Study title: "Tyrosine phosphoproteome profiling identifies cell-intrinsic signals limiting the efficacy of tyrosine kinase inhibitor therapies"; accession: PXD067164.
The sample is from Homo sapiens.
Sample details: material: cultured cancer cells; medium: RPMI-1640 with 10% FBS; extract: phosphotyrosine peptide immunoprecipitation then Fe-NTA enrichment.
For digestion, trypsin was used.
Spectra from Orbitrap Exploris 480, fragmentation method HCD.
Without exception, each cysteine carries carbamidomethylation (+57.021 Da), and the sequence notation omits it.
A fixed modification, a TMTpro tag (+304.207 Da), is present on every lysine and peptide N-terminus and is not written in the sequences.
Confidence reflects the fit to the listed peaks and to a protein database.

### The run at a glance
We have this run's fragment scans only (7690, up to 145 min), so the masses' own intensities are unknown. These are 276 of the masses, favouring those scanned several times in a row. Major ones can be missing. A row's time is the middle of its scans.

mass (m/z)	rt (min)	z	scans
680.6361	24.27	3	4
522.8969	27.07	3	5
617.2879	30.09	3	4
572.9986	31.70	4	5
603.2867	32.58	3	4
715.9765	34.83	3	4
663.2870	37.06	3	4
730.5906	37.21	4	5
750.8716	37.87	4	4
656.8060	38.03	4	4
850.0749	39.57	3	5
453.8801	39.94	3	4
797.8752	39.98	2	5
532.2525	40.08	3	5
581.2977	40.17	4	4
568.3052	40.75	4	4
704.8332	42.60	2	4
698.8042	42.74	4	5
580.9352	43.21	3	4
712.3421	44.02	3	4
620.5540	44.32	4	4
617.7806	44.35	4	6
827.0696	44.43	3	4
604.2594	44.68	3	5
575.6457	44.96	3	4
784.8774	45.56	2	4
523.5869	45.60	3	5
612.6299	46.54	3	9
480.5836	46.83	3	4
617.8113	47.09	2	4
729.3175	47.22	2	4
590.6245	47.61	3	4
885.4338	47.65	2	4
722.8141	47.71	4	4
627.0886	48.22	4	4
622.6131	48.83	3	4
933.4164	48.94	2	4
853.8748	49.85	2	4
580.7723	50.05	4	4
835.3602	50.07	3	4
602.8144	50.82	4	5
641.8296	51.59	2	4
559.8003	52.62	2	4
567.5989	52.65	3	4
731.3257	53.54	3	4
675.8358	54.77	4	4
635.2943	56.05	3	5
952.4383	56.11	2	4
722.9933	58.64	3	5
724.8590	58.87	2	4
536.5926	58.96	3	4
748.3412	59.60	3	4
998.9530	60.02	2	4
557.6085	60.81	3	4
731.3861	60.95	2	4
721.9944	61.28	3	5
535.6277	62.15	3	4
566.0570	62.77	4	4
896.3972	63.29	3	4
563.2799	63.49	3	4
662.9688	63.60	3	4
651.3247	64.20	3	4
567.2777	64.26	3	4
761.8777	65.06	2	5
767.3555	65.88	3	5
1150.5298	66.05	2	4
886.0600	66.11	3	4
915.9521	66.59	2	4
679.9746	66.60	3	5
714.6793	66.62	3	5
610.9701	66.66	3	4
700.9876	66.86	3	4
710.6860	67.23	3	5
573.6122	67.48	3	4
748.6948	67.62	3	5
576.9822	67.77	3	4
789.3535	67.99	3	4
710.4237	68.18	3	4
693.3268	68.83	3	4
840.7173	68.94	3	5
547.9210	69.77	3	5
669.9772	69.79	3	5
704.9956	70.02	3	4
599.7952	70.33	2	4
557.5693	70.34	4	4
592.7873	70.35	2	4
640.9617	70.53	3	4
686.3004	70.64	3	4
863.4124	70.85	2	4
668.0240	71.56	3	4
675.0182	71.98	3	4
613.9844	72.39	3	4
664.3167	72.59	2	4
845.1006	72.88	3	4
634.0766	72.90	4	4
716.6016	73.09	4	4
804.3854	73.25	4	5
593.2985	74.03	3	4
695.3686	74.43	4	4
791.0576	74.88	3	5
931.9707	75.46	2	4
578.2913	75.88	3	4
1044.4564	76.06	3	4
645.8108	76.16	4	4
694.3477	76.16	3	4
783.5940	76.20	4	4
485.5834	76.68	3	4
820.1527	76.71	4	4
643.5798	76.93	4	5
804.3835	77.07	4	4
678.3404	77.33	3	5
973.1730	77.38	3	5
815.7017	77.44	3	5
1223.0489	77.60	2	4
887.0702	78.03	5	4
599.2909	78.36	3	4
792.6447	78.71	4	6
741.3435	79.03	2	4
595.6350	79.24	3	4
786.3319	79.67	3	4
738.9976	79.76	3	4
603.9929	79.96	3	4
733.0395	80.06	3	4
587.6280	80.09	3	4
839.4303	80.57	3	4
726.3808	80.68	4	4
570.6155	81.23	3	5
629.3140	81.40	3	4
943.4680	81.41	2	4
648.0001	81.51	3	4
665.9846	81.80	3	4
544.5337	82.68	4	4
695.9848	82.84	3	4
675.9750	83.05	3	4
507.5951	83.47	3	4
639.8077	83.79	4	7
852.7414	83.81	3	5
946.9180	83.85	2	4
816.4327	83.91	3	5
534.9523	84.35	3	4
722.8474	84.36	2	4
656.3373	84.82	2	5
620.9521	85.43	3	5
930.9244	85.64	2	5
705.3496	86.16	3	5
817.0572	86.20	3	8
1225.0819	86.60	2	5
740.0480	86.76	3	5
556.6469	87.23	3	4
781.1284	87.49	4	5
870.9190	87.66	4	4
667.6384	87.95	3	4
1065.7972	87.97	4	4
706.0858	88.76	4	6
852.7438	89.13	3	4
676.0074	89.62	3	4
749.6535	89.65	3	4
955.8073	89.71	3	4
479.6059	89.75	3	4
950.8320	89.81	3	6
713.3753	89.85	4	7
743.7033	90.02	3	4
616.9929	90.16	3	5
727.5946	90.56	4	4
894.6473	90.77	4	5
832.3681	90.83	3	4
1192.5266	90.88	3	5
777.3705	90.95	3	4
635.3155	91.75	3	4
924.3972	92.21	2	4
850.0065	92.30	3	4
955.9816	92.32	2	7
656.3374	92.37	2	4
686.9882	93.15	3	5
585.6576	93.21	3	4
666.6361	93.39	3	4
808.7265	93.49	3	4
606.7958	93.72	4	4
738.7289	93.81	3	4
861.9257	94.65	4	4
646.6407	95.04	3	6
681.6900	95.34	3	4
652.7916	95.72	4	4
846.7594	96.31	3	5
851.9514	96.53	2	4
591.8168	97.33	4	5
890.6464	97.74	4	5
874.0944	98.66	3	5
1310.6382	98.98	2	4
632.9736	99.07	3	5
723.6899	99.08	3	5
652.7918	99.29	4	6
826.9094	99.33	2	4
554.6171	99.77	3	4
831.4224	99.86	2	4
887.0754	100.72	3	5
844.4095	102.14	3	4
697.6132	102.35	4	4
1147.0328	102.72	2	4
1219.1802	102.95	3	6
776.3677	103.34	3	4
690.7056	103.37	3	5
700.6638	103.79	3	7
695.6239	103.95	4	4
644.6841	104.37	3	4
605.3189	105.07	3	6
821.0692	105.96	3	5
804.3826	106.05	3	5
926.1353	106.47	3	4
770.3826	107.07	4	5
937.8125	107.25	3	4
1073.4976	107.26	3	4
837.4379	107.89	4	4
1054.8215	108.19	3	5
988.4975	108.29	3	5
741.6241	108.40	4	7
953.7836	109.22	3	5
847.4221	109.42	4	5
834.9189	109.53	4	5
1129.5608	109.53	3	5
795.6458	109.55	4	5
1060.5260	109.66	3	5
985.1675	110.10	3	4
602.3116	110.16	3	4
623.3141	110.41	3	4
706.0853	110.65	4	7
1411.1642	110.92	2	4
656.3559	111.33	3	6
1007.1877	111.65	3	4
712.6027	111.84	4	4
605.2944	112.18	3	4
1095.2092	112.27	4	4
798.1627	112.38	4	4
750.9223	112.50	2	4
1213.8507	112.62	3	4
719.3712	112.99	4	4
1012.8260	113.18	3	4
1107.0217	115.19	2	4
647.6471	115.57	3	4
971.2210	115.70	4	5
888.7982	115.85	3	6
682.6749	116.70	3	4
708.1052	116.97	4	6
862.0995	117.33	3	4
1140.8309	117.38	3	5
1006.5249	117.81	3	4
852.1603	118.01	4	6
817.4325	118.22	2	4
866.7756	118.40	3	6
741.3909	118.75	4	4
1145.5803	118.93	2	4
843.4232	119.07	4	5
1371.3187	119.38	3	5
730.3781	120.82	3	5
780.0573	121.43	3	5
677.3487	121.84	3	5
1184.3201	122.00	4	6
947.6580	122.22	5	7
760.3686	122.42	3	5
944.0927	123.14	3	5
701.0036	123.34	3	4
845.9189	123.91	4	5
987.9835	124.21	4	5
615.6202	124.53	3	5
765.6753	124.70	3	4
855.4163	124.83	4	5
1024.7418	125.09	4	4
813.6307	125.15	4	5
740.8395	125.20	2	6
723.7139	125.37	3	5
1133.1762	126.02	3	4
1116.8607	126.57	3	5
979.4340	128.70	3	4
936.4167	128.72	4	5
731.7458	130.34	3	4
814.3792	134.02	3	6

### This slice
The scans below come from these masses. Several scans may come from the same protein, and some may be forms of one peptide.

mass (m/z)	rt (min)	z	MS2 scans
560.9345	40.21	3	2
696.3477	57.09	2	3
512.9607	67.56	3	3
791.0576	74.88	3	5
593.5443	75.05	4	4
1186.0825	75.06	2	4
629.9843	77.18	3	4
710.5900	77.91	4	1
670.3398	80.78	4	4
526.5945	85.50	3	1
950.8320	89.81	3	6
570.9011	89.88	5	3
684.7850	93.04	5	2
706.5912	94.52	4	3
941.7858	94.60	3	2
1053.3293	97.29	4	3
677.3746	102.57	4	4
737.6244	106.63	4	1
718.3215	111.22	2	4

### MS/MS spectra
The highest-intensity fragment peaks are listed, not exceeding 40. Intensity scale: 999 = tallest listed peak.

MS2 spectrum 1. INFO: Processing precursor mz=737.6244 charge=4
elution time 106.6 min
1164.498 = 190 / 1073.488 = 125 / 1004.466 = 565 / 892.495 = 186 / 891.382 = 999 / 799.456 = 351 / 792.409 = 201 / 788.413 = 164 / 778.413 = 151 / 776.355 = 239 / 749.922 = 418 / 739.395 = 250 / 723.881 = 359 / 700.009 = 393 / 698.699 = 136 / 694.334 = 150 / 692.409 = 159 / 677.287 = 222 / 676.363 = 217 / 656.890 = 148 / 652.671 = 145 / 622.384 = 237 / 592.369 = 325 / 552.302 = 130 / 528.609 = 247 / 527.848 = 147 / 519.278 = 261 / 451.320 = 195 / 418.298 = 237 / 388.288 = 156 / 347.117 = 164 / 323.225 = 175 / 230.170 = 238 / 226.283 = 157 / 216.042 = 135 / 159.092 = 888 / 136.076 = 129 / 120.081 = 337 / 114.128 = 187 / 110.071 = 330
Plausible peptides: {"EY(+79.97)VDICWVDAEEKGNK": "near certain"}
Fragment assignments: immonium Y (136.076) | immonium W (159.092) | immonium Y(ph) (216.042) | internal-CW (347.117) | y1 (451.320) | y4^2 (527.848) | y5^2 (592.369) | y3 (622.384) | y6^2 (656.890) | b2 (677.287) | y7^2 (692.409) | y8^2 (749.922) | b3 (776.355) | y9^2 (799.456) | b4 (891.382) | y10^2 (892.495) | b5 (1004.466) | b6 (1164.498)

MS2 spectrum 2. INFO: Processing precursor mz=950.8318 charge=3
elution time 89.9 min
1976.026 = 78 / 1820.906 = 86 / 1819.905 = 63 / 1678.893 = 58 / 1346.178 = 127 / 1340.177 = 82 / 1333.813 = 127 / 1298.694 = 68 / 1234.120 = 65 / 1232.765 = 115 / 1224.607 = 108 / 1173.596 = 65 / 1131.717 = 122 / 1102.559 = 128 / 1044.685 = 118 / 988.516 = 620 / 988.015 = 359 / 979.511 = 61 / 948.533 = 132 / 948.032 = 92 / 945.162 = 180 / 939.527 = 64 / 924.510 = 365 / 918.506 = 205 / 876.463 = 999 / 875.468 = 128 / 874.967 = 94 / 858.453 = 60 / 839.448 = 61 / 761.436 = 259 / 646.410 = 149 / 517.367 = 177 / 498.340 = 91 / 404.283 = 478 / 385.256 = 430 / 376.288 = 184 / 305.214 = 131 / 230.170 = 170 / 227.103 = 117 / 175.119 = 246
Plausible peptides: {"VLEDDPEATY(+79.97)TTSGGKIPIR": "very likely", "VLEDDPEAT(+79.97)YTTSGGKIPIR": "long shot"}
Positional isomers that this scan does not fully resolve.
Fragment assignments, assuming the first: y1 (175.119) | internal-PE (227.103) | intact tag (305.214) | a1 (376.288) | y3 (385.256) | b1 (404.283) | y4 (498.340) | b2 (517.367) | b3 (646.410) | b4 (761.436) | y12^2 (839.448) | b5-H2O (858.453) | y13^2 (874.967) | y13^2 isotope (875.468) | b5 (876.463) | parent-NH3^3 (945.162) | y15^2 (988.015) | y15^2 isotope (988.516) | y7 (1044.685) | b7 (1102.559) | y8 (1131.717) | b8 (1173.596) | b17-H2O^2 (1224.607) | y9 (1232.765) | y10 (1333.813)

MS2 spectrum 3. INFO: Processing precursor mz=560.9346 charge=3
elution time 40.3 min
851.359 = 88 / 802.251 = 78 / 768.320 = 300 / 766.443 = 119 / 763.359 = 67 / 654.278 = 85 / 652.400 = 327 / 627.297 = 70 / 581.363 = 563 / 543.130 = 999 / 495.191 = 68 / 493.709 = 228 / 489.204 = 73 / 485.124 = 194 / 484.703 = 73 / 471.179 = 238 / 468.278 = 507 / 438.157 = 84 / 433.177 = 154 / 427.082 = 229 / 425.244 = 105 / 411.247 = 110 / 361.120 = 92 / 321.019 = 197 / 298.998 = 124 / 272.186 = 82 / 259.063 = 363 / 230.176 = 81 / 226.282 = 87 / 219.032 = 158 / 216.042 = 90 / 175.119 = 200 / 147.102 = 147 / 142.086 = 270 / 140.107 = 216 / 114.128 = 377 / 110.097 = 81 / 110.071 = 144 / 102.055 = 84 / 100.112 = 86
Plausible peptides: {"YLANM(+15.99)NY(+79.97)VHR": "near certain"}
Fragment assignments: immonium H (110.071) | y1 (175.119) | immonium Y(ph) (216.042) | y3 (411.247) | b1 (468.278) | b2 (581.363) | b3 (652.400) | y4 (654.278) | b4 (766.443) | y5 (768.320) | y6-CH4SO (851.359)

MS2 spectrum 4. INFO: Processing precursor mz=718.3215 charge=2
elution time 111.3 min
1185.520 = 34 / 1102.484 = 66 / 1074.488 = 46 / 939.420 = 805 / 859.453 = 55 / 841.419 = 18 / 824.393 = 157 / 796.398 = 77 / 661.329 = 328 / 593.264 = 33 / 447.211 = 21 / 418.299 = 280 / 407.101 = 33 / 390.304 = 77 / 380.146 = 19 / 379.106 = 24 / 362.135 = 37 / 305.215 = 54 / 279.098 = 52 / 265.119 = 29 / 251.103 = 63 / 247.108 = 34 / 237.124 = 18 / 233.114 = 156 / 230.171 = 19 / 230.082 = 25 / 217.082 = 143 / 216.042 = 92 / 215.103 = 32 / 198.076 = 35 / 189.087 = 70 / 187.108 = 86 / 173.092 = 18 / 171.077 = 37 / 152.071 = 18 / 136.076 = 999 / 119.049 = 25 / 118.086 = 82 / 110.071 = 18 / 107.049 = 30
Plausible peptides: {"IY(+79.97)YDYTDV": "near certain"}
Fragment assignments: y1 (118.086) | immonium Y (136.076) | internal-TD-CO (189.087) | y2-H2O (215.103) | immonium Y(ph) (216.042) | internal-TD (217.082) | y2 (233.114) | internal-YT-CO (237.124) | internal-YT-H2O (247.108) | internal-YD-CO (251.103) | internal-YT (265.119) | internal-YD (279.098) | intact tag (305.215) | internal-DYT-H2O (362.135) | internal-Y(+79.97)Y-CO (379.106) | internal-DYT (380.146) | a1 (390.304) | internal-Y(+79.97)Y (407.101) | b1 (418.299) | b2 (661.329) | a3 (796.398) | b3 (824.393) | b4 (939.420) | a5 (1074.488) | b5 (1102.484) | b6-H2O (1185.520)

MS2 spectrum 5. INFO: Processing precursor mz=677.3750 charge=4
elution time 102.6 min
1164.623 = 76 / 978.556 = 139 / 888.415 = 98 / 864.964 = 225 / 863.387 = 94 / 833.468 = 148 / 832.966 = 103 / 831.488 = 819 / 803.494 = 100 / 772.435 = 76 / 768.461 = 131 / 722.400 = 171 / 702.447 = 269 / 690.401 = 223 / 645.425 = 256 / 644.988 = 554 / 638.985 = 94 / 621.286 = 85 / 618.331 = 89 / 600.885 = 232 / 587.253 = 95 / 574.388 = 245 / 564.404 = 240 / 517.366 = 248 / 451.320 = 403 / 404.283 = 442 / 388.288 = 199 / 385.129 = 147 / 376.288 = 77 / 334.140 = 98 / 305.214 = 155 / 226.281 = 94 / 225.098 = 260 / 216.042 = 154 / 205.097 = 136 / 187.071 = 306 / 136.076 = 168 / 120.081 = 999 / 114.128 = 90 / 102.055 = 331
Plausible peptides: {"VIGAGEFGEVY(+79.97)KGM(+15.99)LK": "near certain"}
Fragment assignments: immonium E (102.055) | immonium F (120.081) | immonium Y (136.076) | internal-GE (187.071) | internal-FG (205.097) | immonium Y(ph) (216.042) | intact tag (305.214) | internal-GEF (334.140) | a1 (376.288) | b1 (404.283) | y1 (451.320) | b2 (517.366) | y2 (564.404) | b3 (574.388) | y5^2 (600.885) | b4 (645.425) | y6-CH4SO^2 (690.401) | b5 (702.447) | y6^2 (722.400) | y4 (768.461) | a6 (803.494) | b6 (831.488) | y9-CH4SO^2 (832.966) | y9-CH4SO^2 isotope (833.468) | y9^2 (864.964) | b7 (978.556) | b9 (1164.623)

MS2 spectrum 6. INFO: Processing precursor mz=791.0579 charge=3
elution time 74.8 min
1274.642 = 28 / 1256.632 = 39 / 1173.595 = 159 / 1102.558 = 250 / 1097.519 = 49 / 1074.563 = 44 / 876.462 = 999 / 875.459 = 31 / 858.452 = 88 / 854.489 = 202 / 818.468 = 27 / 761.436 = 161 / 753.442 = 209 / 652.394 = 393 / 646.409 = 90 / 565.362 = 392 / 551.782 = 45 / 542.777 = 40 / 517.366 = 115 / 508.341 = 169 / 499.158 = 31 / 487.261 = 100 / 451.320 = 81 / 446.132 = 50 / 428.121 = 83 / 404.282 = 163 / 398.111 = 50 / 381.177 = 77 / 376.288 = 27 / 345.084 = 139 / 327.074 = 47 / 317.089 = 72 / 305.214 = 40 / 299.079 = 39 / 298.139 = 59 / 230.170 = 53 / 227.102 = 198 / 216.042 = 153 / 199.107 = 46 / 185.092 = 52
Against scan 2, this peptide measures about 479.32 Da lighter. The peaks in common include scan 2's b1, b2, b3, b4, b5, b7 and b8. Moved by the same mass: scan 2's y7 to 565.362 (y3 here), y8 to 652.394 (y4 here), y9 to 753.442 (y5 here), y10 to 854.489 (y6 here).
Plausible peptides: {"VLEDDPEATY(+79.97)TTSGGK": "near certain"}
Fragment assignments: internal-PE-CO (199.107) | immonium Y(ph) (216.042) | internal-PE (227.102) | internal-PEA (298.139) | intact tag (305.214) | internal-TY(+79.97)-CO (317.089) | internal-TY(+79.97)-H2O (327.074) | internal-TY(+79.97) (345.084) | a1 (376.288) | b1 (404.282) | internal-TY(+79.97)T-H2O (428.121) | internal-TY(+79.97)T (446.132) | y1 (451.320) | y2 (508.341) | b2 (517.366) | y3 (565.362) | b3 (646.409) | y4 (652.394) | y5 (753.442) | b4 (761.436) | y6 (854.489) | b5-H2O (858.452) | b5 (876.462) | a7 (1074.563) | y7 (1097.519) | b7 (1102.558) | b8 (1173.595) | b9-H2O (1256.632) | b9 (1274.642)

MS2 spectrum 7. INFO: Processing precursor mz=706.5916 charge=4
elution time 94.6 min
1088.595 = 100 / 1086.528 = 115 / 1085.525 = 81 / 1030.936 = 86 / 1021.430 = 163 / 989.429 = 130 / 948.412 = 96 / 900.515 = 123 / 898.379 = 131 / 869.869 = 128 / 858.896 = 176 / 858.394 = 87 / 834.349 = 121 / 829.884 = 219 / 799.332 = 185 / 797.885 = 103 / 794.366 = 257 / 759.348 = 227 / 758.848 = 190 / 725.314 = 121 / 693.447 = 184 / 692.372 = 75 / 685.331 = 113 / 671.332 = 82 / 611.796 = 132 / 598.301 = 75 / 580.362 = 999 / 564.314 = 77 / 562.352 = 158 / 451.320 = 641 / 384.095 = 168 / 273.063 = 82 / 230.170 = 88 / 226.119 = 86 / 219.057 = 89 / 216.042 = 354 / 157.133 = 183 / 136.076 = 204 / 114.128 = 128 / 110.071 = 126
Plausible peptides: {"MQQYTEHFM(+15.99)AAGY(+79.97)TAIEK": "very likely", "MQQYTEHFM(+15.99)AAGYT(+79.97)AIEK": "long shot"}
Positional isomers that this scan does not fully resolve.
Fragment assignments, assuming the first: immonium H (110.071) | immonium Y (136.076) | immonium Y(ph) (216.042) | y1 (451.320) | y2-H2O (562.352) | b2 (564.314) | y2 (580.362) | b7^2 (611.796) | b8^2 (685.331) | b3 (692.372) | y3 (693.447) | b9^2 (758.848) | b9^2 isotope (759.348) | b10^2 (794.366) | b11^2 (829.884) | b12^2 (858.394) | b12^2 isotope (858.896) | b14-H2O^2 (1021.430) | b6 (1085.525)

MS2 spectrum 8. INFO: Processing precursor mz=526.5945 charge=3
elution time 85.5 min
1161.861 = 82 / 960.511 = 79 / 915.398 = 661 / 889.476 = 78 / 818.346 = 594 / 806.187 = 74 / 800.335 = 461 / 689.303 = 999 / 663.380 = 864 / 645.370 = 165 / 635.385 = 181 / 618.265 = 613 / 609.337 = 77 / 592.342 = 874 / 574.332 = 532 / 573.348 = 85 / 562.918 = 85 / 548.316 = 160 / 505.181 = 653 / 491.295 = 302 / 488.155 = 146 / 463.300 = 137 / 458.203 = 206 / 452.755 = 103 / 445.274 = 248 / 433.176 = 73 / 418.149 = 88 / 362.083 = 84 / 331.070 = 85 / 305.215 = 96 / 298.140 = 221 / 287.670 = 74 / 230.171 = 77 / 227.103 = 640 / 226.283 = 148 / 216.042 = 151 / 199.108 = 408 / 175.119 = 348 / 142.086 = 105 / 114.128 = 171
Plausible peptides: {"WTAPEAISY(+79.97)R": "near certain"}
Fragment assignments: y1 (175.119) | internal-PE-CO (199.108) | immonium Y(ph) (216.042) | internal-PE (227.103) | internal-APE (298.140) | intact tag (305.215) | internal-SY(+79.97) (331.070) | y2 (418.149) | y7^2 (458.203) | a1 (463.300) | y3-NH3 (488.155) | b1 (491.295) | y3 (505.181) | b2-H2O (574.332) | b2 (592.342) | y4 (618.265) | a3 (635.385) | b3-H2O (645.370) | b3 (663.380) | y5 (689.303) | y6-H2O (800.335) | y6 (818.346) | b5 (889.476) | y7 (915.398) | b6 (960.511)

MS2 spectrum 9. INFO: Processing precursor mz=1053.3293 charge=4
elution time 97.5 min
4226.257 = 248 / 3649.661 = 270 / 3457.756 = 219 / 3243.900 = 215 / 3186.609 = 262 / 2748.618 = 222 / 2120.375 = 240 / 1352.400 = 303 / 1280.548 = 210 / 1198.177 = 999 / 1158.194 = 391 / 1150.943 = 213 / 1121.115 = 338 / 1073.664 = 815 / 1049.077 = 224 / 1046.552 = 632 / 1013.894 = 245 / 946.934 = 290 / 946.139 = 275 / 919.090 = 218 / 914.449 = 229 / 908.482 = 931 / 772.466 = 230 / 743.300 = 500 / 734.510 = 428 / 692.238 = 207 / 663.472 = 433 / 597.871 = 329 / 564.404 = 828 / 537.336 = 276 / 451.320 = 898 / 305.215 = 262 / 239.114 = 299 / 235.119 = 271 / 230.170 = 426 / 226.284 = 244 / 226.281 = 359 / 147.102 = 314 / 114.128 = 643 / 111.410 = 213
Plausible peptides: {"SEQLKPLKTY(+79.97)VDPHTYEDPNQAVLK": "likely", "SEQLKPLKTYVDPHTY(+79.97)EDPNQAVLK": "long shot"}
Positional isomers that this scan does not fully resolve.
Fragment assignments, assuming the first: internal-PH (235.119) | internal-HT (239.114) | intact tag (305.215) | y1 (451.320) | y7^2 (537.336) | y2 (564.404) | b5^2 (597.871) | y3 (663.472) | y4 (734.510) | internal-PHTYED (743.300) | y13^2 (908.482) | b8^2 (919.090) | b18^3 (1046.552) | parent-NH3^4 (1049.077) | y7 (1073.664) | b12^2 (1198.177)

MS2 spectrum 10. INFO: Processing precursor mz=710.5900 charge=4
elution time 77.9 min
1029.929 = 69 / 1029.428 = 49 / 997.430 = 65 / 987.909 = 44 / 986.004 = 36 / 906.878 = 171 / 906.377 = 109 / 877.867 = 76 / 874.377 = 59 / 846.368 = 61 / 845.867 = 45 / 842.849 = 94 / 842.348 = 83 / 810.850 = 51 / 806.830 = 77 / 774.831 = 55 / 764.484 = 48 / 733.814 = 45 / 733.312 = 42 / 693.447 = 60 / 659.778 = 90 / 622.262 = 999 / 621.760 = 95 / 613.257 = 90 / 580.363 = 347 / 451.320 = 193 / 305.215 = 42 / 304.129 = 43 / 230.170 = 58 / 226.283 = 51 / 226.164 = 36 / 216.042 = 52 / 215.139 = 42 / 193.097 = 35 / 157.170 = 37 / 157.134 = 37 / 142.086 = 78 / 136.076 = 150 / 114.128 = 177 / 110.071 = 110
Against scan 7, the neutral mass is about 15.99 Da heavier. Recurring here: that scan's y1, y2 and y3.
Plausible peptides: {"M(+15.99)QQY(+79.97)TEHFM(+15.99)AAGYTAIEK": "near certain"}
Fragment assignments: immonium H (110.071) | immonium Y (136.076) | immonium Y(ph) (216.042) | y1^2 (226.164) | intact tag (305.215) | y1 (451.320) | y2 (580.363) | b7^2 (659.778) | y3 (693.447) | b8^2 (733.312) | b8^2 isotope (733.814) | y4 (764.484) | b9^2 (806.830) | b10^2 (842.348) | b10^2 isotope (842.849) | b11^2 (877.867) | b12^2 (906.377) | b12^2 isotope (906.878) | b13^2 (987.909) | b14-H2O^2 (1029.428) | b14-NH3^2 (1029.929)

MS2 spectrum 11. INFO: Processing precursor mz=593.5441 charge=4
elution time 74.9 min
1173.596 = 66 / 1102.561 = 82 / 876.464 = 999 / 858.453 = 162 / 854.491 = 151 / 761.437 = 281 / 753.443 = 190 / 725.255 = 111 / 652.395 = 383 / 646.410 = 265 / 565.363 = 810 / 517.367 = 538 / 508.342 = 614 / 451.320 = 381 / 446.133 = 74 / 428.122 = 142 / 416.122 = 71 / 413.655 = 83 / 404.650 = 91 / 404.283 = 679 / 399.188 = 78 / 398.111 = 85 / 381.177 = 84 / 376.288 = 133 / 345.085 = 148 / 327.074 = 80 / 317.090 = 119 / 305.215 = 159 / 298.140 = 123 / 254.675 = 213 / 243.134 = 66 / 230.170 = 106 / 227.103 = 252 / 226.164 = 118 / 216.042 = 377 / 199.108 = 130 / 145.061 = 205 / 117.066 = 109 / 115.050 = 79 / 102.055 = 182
The same neutral mass as scan 6, in a different charge state and at about the same time. Shared peaks include that scan's b7, b8, y1, y2, y3, y4, y5 and y6.
Plausible peptides: {"VLEDDPEATY(+79.97)TTSGGK": "likely", "VLEDDPEAT(+79.97)YTTSGGK": "long shot"}
Positional isomers that this scan does not fully resolve.
Fragment assignments, assuming the first: immonium E (102.055) | internal-GG (115.050) | internal-SG-CO (117.066) | internal-SG (145.061) | internal-PE-CO (199.108) | immonium Y(ph) (216.042) | y1^2 (226.164) | internal-PE (227.103) | internal-LE (243.134) | y2^2 (254.675) | internal-PEA (298.140) | intact tag (305.215) | internal-TY(+79.97)-CO (317.090) | internal-TY(+79.97)-H2O (327.074) | internal-TY(+79.97) (345.085) | a1 (376.288) | internal-ATY(+79.97)-H2O (398.111) | internal-PEAT (399.188) | b1 (404.283) | internal-ATY(+79.97) (416.122) | internal-TY(+79.97)T-H2O (428.122) | internal-TY(+79.97)T (446.133) | y1 (451.320) | y2 (508.342) | b2 (517.367) | y3 (565.363) | b3 (646.410) | y4 (652.395) | y5 (753.443) | b4 (761.437) | y6 (854.491) | b5-H2O (858.453) | b5 (876.464) | b7 (1102.561) | b8 (1173.596)

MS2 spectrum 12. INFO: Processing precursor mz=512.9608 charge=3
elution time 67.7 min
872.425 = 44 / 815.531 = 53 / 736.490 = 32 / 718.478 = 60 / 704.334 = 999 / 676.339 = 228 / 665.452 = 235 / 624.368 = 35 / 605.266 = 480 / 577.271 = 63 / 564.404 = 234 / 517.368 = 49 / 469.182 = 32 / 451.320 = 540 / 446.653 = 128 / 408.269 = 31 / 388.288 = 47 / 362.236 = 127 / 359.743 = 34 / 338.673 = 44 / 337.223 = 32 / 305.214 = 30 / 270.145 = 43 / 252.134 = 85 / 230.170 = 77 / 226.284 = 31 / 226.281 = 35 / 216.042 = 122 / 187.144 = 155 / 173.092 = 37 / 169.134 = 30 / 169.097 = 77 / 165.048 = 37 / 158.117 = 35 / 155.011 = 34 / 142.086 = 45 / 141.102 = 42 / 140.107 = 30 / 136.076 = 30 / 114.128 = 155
Plausible peptides: {"GY(+79.97)VPATIK": "near certain"}
Fragment assignments: immonium Y (136.076) | internal-PA-CO (141.102) | internal-PA (169.097) | internal-AT (173.092) | immonium Y(ph) (216.042) | internal-PAT-H2O (252.134) | internal-PAT (270.145) | intact tag (305.214) | y4-H2O^2 (359.743) | b1 (362.236) | y5-H2O^2 (408.269) | y1 (451.320) | y2 (564.404) | a2 (577.271) | b2 (605.266) | y3 (665.452) | a3 (676.339) | b3 (704.334) | y4-H2O (718.478) | y4 (736.490) | y5-H2O (815.531) | b5 (872.425)

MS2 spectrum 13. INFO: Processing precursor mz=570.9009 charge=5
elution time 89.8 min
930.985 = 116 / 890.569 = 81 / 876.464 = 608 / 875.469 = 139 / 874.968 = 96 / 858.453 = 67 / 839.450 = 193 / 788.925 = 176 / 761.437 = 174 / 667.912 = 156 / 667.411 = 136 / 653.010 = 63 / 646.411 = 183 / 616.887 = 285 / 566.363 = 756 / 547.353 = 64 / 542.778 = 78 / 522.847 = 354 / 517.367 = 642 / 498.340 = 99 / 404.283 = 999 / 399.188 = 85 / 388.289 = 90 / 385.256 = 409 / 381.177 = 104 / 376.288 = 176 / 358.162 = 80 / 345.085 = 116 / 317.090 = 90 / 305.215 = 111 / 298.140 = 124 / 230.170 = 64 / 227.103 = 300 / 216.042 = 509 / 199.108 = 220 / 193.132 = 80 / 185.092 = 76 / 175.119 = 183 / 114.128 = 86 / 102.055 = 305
The same neutral mass as scan 2, in a different charge state and at about the same time. Shared peaks include scan 2's b3, b4, b5, y1, y3, y4, y12^2 and y13^2.
Plausible peptides: {"VLEDDPEATY(+79.97)TTSGGKIPIR": "near certain"}
Fragment assignments: immonium E (102.055) | y1 (175.119) | y3^2 (193.132) | internal-PE-CO (199.108) | immonium Y(ph) (216.042) | internal-PE (227.103) | internal-PEA (298.140) | intact tag (305.215) | internal-TY(+79.97)-CO (317.090) | internal-TY(+79.97) (345.085) | internal-LED (358.162) | a1 (376.288) | y3 (385.256) | internal-PEAT (399.188) | b1 (404.283) | y4 (498.340) | b2 (517.367) | y7^2 (522.847) | internal-GGK (547.353) | y8^2 (566.363) | y9^2 (616.887) | b3 (646.411) | y10^2 (667.411) | y10^2 isotope (667.912) | b4 (761.437) | y11^2 (788.925) | y12^2 (839.450) | b5-H2O (858.453) | y13^2 (874.968) | y13^2 isotope (875.469) | b5 (876.464)

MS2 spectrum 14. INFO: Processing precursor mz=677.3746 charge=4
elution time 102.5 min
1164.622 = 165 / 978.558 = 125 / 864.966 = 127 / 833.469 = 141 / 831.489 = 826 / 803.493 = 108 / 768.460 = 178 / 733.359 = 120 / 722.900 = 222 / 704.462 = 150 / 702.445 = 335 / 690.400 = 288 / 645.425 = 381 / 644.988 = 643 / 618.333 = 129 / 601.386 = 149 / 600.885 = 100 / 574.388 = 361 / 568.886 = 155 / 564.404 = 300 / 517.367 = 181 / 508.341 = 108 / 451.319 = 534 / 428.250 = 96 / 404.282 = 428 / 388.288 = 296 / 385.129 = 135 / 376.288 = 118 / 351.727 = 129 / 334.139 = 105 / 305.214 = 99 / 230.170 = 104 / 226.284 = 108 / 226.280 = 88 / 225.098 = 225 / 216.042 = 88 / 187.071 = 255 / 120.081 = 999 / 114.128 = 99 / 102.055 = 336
The same precursor as scan 5 and at about the same time. Recurring here: scan 5's b6, b7, b9, y1, y2, y4, y5^2 and y9^2.
Plausible peptides: {"VIGAGEFGEVY(+79.97)KGM(+15.99)LK": "near certain"}
Fragment assignments: immonium E (102.055) | immonium F (120.081) | internal-GE (187.071) | immonium Y(ph) (216.042) | intact tag (305.214) | internal-GEF (334.139) | a1 (376.288) | b1 (404.282) | y1 (451.319) | b2 (517.367) | y2 (564.404) | y5-CH4SO^2 (568.886) | b3 (574.388) | y5^2 (600.885) | b4 (645.425) | b5 (702.445) | y4-CH4SO (704.462) | internal-Y(+79.97)KG (733.359) | y4 (768.460) | a6 (803.493) | b6 (831.489) | y9^2 (864.966) | b7 (978.558) | b9 (1164.622)

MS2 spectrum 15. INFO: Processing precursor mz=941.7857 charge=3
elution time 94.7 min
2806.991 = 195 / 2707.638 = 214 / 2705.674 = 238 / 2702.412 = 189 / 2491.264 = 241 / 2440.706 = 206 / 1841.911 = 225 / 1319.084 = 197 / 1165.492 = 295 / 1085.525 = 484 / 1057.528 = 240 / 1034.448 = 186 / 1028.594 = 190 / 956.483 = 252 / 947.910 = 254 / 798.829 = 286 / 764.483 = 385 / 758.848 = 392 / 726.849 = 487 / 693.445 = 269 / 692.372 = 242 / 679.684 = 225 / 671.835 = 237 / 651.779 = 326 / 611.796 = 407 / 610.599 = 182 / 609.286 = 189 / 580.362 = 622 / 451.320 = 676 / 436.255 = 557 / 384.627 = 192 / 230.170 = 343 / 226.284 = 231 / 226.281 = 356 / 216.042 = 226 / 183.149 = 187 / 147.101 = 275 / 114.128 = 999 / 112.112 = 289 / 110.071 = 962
Same neutral mass as scan 7, in a different charge state and at about the same time. Shared peaks include that scan's b3, b6, b7^2, b9^2, y1, y2 and y3.
Plausible peptides: {"MQQYTEHFM(+15.99)AAGY(+79.97)TAIEK": "likely", "MQQY(+79.97)TEHFM(+15.99)AAGYTAIEK": "long shot", "MQQYTEHFM(+15.99)AAGYT(+79.97)AIEK": "long shot"}
Positional isomers that this scan does not fully resolve.
Fragment assignments, assuming the first: immonium H (110.071) | immonium Y(ph) (216.042) | b1 (436.255) | y1 (451.320) | y2 (580.362) | b7^2 (611.796) | b3 (692.372) | y3 (693.445) | b9^2 (758.848) | y4 (764.483) | b5 (956.483) | a6 (1057.528) | b6 (1085.525)

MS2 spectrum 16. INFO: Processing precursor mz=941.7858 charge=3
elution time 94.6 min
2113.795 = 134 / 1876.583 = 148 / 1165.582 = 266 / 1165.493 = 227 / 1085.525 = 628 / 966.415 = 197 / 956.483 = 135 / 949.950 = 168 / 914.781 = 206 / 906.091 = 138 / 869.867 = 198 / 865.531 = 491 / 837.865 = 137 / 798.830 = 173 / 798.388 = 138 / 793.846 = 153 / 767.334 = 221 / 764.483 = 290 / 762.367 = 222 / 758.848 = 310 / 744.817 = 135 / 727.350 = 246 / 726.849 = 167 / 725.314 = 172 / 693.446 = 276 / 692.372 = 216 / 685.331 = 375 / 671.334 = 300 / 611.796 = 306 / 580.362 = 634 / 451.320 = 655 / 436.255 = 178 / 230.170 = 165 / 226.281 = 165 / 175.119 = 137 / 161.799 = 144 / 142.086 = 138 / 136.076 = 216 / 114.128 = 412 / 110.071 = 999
The same neutral mass as scan 7, in a different charge state and at about the same time. The peaks in common include scan 7's b3, b6, b7^2, b8^2, b9^2, y1, y2 and y3.
Plausible peptides: {"MQQYTEHFM(+15.99)AAGY(+79.97)TAIEK": "near certain"}
Fragment assignments: immonium H (110.071) | immonium Y (136.076) | b1 (436.255) | y1 (451.320) | y2 (580.362) | b7^2 (611.796) | b8^2 (685.331) | b3 (692.372) | y3 (693.446) | b9^2 (758.848) | y4 (764.483) | y5 (865.531) | b5 (956.483) | b6 (1085.525) | y7 (1165.582)

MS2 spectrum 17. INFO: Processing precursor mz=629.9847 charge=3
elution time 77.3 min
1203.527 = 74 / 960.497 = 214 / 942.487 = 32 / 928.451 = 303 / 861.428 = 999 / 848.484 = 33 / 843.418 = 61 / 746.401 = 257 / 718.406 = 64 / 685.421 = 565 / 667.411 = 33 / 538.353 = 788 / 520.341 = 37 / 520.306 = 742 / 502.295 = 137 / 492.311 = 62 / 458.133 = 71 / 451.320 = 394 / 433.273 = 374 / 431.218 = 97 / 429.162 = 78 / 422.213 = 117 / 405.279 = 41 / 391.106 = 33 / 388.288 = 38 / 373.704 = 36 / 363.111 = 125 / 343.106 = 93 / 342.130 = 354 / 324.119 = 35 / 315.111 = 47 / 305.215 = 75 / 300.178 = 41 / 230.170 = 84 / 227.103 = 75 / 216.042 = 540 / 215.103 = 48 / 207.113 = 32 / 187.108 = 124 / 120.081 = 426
Plausible peptides: {"QSPEDVY(+79.97)FSK": "near certain"}
Fragment assignments: immonium F (120.081) | internal-DV-CO (187.108) | internal-DV (215.103) | immonium Y(ph) (216.042) | internal-PE (227.103) | intact tag (305.215) | internal-VY(+79.97)-CO (315.111) | internal-PED-H2O (324.119) | internal-PED (342.130) | internal-VY(+79.97) (343.106) | internal-Y(+79.97)F-CO (363.111) | internal-Y(+79.97)F (391.106) | a1 (405.279) | internal-SPED (429.162) | b1 (433.273) | y1 (451.320) | internal-DVY(+79.97) (458.133) | a2 (492.311) | b2-H2O (502.295) | b2 (520.306) | y2-H2O (520.341) | y2 (538.353) | y3-H2O (667.411) | y3 (685.421) | a4 (718.406) | b4 (746.401) | b5-H2O (843.418) | b5 (861.428) | y4 (928.451) | b6-H2O (942.487) | b6 (960.497) | b7 (1203.527)

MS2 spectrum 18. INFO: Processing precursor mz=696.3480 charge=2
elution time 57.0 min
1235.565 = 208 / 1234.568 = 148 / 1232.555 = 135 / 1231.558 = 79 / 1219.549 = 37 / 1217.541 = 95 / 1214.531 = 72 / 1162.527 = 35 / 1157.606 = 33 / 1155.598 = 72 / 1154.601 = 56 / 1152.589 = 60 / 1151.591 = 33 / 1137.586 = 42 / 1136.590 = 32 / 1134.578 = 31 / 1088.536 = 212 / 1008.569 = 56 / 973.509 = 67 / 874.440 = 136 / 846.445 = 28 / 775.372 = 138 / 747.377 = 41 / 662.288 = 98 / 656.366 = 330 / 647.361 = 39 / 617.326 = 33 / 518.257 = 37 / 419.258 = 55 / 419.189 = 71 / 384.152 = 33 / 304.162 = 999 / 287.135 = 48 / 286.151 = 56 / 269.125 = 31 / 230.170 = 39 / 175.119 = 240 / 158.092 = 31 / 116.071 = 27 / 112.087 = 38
Plausible peptides: {"NY(+79.97)IVVDER": "near certain"}
Fragment assignments: immonium R-NH3 (112.087) | y1-NH3 (158.092) | y1 (175.119) | y2-H2O (286.151) | y2-NH3 (287.135) | y2 (304.162) | y3 (419.189) | b1 (419.258) | y4 (518.257) | y5 (617.326) | parent-H3PO4^2 (647.361) | b2 (662.288) | a3 (747.377) | b3 (775.372) | a4 (846.445) | b4 (874.440) | b5 (973.509) | b6 (1088.536)

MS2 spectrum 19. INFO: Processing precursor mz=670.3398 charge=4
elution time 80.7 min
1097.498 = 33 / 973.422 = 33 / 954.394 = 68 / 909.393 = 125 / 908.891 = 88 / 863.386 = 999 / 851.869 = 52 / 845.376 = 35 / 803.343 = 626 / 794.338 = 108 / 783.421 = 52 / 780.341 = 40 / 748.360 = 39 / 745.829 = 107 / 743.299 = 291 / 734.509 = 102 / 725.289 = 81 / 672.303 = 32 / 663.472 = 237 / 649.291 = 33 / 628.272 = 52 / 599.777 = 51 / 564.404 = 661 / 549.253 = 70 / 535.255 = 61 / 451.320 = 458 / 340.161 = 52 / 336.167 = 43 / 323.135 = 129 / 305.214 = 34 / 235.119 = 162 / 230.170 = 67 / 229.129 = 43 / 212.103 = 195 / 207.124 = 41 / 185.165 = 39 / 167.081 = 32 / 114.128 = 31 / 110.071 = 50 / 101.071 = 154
Plausible peptides: {"TY(+79.97)VDPHTYEDPNQAVLK": "near certain"}
Fragment assignments: immonium Q (101.071) | immonium H (110.071) | internal-PH-CO (207.124) | internal-PN (212.103) | internal-PH (235.119) | intact tag (305.214) | internal-PHT (336.167) | internal-PNQ (340.161) | y1 (451.320) | b6^2 (549.253) | y2 (564.404) | b7^2 (599.777) | internal-PHTYE (628.272) | b2 (649.291) | y3 (663.472) | b8-H2O^2 (672.303) | y4 (734.509) | internal-PHTYED (743.299) | b9^2 (745.829) | b3 (748.360) | b10-H2O^2 (794.338) | b10^2 (803.343) | b4-H2O (845.376) | b11^2 (851.869) | b4 (863.386) | b12^2 (908.891) | b12^2 isotope (909.393) | b6 (1097.498)

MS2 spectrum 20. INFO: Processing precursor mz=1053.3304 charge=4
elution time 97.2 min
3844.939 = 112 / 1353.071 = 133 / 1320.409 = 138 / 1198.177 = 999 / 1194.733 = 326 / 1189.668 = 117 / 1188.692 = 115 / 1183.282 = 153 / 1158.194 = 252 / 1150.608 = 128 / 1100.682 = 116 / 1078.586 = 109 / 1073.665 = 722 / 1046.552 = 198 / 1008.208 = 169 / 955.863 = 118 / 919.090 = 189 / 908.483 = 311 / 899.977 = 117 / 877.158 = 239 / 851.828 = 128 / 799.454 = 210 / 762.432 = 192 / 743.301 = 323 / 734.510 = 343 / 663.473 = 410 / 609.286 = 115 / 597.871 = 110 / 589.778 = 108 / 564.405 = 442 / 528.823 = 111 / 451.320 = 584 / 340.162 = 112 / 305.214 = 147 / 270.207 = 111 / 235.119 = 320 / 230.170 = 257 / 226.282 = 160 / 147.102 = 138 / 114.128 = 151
Plausible peptides: {"SEQLKPLKTY(+79.97)VDPHTYEDPNQAVLK": "toss-up", "SEQLKPLKTYVDPHTY(+79.97)EDPNQAVLK": "long shot", "SEQLKPLKTYVDPHT(+79.97)YEDPNQAVLK": "long shot"}
Positional isomers that this scan does not fully resolve.
Fragment assignments, assuming the first: internal-PH (235.119) | intact tag (305.214) | internal-PNQ (340.162) | y1 (451.320) | y7-NH3^2 (528.823) | y2 (564.405) | b5^2 (597.871) | y3 (663.473) | y4 (734.510) | internal-PHTYED (743.301) | b4 (762.432) | b14^3 (877.158) | y13-NH3^2 (899.977) | y13^2 (908.483) | b8^2 (919.090) | b17^3 (1008.208) | b18^3 (1046.552) | y7 (1073.665) | b22^3 (1183.282) | y8 (1188.692) | b12-NH3^2 (1189.668) | b5 (1194.733) | b12^2 (1198.177)

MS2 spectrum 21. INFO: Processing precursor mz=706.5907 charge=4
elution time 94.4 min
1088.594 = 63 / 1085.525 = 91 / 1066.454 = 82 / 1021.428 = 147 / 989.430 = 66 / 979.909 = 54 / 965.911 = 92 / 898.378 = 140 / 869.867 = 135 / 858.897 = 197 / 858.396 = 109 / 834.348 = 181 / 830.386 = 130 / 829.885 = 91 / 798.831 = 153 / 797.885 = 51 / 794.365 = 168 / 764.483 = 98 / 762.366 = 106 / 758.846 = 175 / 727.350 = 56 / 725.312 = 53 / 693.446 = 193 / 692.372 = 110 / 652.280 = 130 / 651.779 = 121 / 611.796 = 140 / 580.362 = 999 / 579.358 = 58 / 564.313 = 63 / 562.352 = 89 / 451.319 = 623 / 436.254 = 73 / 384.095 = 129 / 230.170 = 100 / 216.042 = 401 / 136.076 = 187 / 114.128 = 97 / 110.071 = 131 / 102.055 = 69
Same neutral mass as scan 16, in a different charge state and at about the same time. A modification may sit on another residue here, which would move the fragments between the two sites. Recurring here: that scan's b1, b3, y1, y2, y3 and y4.
Plausible peptides: {"MQQY(+79.97)TEHFM(+15.99)AAGYTAIEK": "toss-up", "MQQYTEHFM(+15.99)AAGY(+79.97)TAIEK": "long shot"}
Positional isomers that this scan does not fully resolve.
Fragment assignments, assuming the first: immonium E (102.055) | immonium H (110.071) | immonium Y (136.076) | immonium Y(ph) (216.042) | b1 (436.254) | y1 (451.319) | y2-H2O (562.352) | b2 (564.313) | y2 (580.362) | b7^2 (651.779) | b7^2 isotope (652.280) | b3 (692.372) | y3 (693.446) | b8^2 (725.312) | y4 (764.483) | b9^2 (798.831) | b10^2 (834.348) | b11^2 (869.867) | b12^2 (898.378) | b13^2 (979.909) | b14-H2O^2 (1021.428)

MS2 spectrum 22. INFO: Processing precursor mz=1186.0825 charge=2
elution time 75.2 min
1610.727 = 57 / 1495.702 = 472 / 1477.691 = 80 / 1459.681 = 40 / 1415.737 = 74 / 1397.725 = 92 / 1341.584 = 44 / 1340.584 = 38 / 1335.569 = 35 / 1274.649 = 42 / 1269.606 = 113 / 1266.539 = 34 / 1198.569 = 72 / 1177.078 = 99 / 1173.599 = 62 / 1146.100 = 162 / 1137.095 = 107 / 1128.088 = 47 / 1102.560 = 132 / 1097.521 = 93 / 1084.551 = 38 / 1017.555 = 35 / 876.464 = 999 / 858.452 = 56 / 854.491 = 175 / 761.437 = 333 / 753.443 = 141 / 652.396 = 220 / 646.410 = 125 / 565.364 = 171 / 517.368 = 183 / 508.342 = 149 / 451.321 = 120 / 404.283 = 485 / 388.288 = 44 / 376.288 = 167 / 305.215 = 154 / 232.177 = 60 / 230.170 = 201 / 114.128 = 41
Same neutral mass as scan 6, in a different charge state and at about the same time. Shared peaks include that scan's b9, y1, y2, y3, y4, y5, y6 and y7.
Plausible peptides: {"VLEDDPEATY(+79.97)TTSGGK": "near certain"}
Fragment assignments: intact tag (305.215) | a1 (376.288) | b1 (404.283) | y1 (451.321) | y2 (508.342) | b2 (517.368) | y3 (565.364) | b3 (646.410) | y4 (652.396) | y5 (753.443) | b4 (761.437) | y6 (854.491) | b5-H2O (858.452) | b5 (876.464) | b7-H2O (1084.551) | y7 (1097.521) | b7 (1102.560) | parent-H3PO4^2 (1137.095) | b8 (1173.599) | parent-H2O^2 (1177.078) | y8 (1198.569) | y9 (1269.606) | b9 (1274.649) | y11-H2O (1477.691) | y11 (1495.702) | y12 (1610.727)

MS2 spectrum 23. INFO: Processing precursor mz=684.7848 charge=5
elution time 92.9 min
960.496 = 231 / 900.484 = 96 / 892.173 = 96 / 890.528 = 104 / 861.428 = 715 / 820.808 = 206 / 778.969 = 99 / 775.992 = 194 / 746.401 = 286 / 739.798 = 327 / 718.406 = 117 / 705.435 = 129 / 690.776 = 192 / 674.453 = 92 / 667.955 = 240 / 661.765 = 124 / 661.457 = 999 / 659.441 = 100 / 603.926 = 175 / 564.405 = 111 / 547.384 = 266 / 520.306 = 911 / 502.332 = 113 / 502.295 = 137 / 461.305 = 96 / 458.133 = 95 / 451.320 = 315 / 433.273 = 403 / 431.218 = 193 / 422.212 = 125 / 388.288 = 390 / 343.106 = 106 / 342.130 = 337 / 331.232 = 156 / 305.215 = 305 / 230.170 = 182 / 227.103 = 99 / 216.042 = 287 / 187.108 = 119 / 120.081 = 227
Relative to scan 17, this peptide measures about 1531.96 Da heavier. Recurring here: that scan's b1, b2, b4, b5, b6 and y1.
Plausible peptides: {"QSPEDVY(+79.97)FSKSEQLKPLK": "likely", "QSPEDVYFS(+79.97)KSEQLKPLK": "long shot", "QSPEDVYFSKS(+79.97)EQLKPLK": "long shot"}
Positional isomers that this scan does not fully resolve.
Fragment assignments, assuming the first: immonium F (120.081) | immonium Y(ph) (216.042) | internal-PE (227.103) | intact tag (305.215) | y3^2 (331.232) | internal-PED (342.130) | internal-VY(+79.97) (343.106) | b1 (433.273) | y1 (451.320) | internal-DVY(+79.97) (458.133) | b2-H2O (502.295) | b2 (520.306) | y4^2 (547.384) | y2 (564.405) | y5^2 (603.926) | y6-NH3^2 (659.441) | y3 (661.457) | y9^3 (661.765) | y6^2 (667.955) | internal-QLK (674.453) | y10^3 (690.776) | a4 (718.406) | y11^3 (739.798) | b4 (746.401) | y8^2 (775.992) | y12^3 (820.808) | b5 (861.428) | y14^3 (892.173) | b6 (960.496)

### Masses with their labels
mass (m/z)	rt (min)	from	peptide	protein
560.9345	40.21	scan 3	YLANM(+15.99)NY(+79.97)VHR	EPHA2
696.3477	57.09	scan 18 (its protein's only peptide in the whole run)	NY(+79.97)IVVDER	MYO18A (rests on one peptide)
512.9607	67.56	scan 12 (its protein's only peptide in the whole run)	GY(+79.97)VPATIK	STAT6 (rests on one peptide)
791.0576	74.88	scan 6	VLEDDPEATY(+79.97)TTSGGK	EPHA2
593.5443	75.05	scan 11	VLEDDPEATY(+79.97)TTSGGK (site uncertain)	EPHA2
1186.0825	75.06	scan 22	VLEDDPEATY(+79.97)TTSGGK	EPHA2
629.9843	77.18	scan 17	QSPEDVY(+79.97)FSK	EPHA2
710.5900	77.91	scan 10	M(+15.99)QQY(+79.97)TEHFM(+15.99)AAGYTAIEK	EPHA2
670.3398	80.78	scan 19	TY(+79.97)VDPHTYEDPNQAVLK	EPHA2
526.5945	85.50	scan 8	WTAPEAISY(+79.97)R	EPHA2
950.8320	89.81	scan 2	VLEDDPEATY(+79.97)TTSGGKIPIR (site uncertain)	EPHA2
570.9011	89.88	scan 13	VLEDDPEATY(+79.97)TTSGGKIPIR	EPHA2
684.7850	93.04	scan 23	QSPEDVY(+79.97)FSKSEQLKPLK (site uncertain)	EPHA2
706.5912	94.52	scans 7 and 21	MQQYTEHFM(+15.99)AAGY(+79.97)TAIEK (site uncertain)	EPHA2
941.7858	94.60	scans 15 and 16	MQQYTEHFM(+15.99)AAGY(+79.97)TAIEK	EPHA2
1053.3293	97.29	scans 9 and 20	SEQLKPLKTY(+79.97)VDPHTYEDPNQAVLK (site uncertain)	EPHA2
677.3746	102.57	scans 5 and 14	VIGAGEFGEVY(+79.97)KGM(+15.99)LK	EPHA2
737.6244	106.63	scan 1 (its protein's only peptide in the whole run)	EY(+79.97)VDICWVDAEEKGNK	ZFYVE16 (rests on one peptide)
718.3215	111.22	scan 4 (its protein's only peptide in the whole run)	IY(+79.97)YDYTDV	GPR87 (rests on one peptide)

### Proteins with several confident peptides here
- Scans 2, 3, 5, 6, 7, 8, 9, 10, 11, 13, 14, 15, 16, 17, 19, 20, 21, 22 and 23: 10 peptides of Ephrin type-A receptor 2 (EPHA2, P29317). These scans cover residues 569-603, 618-633, 729-738, 763-792 and 918-935 of its 976 residues.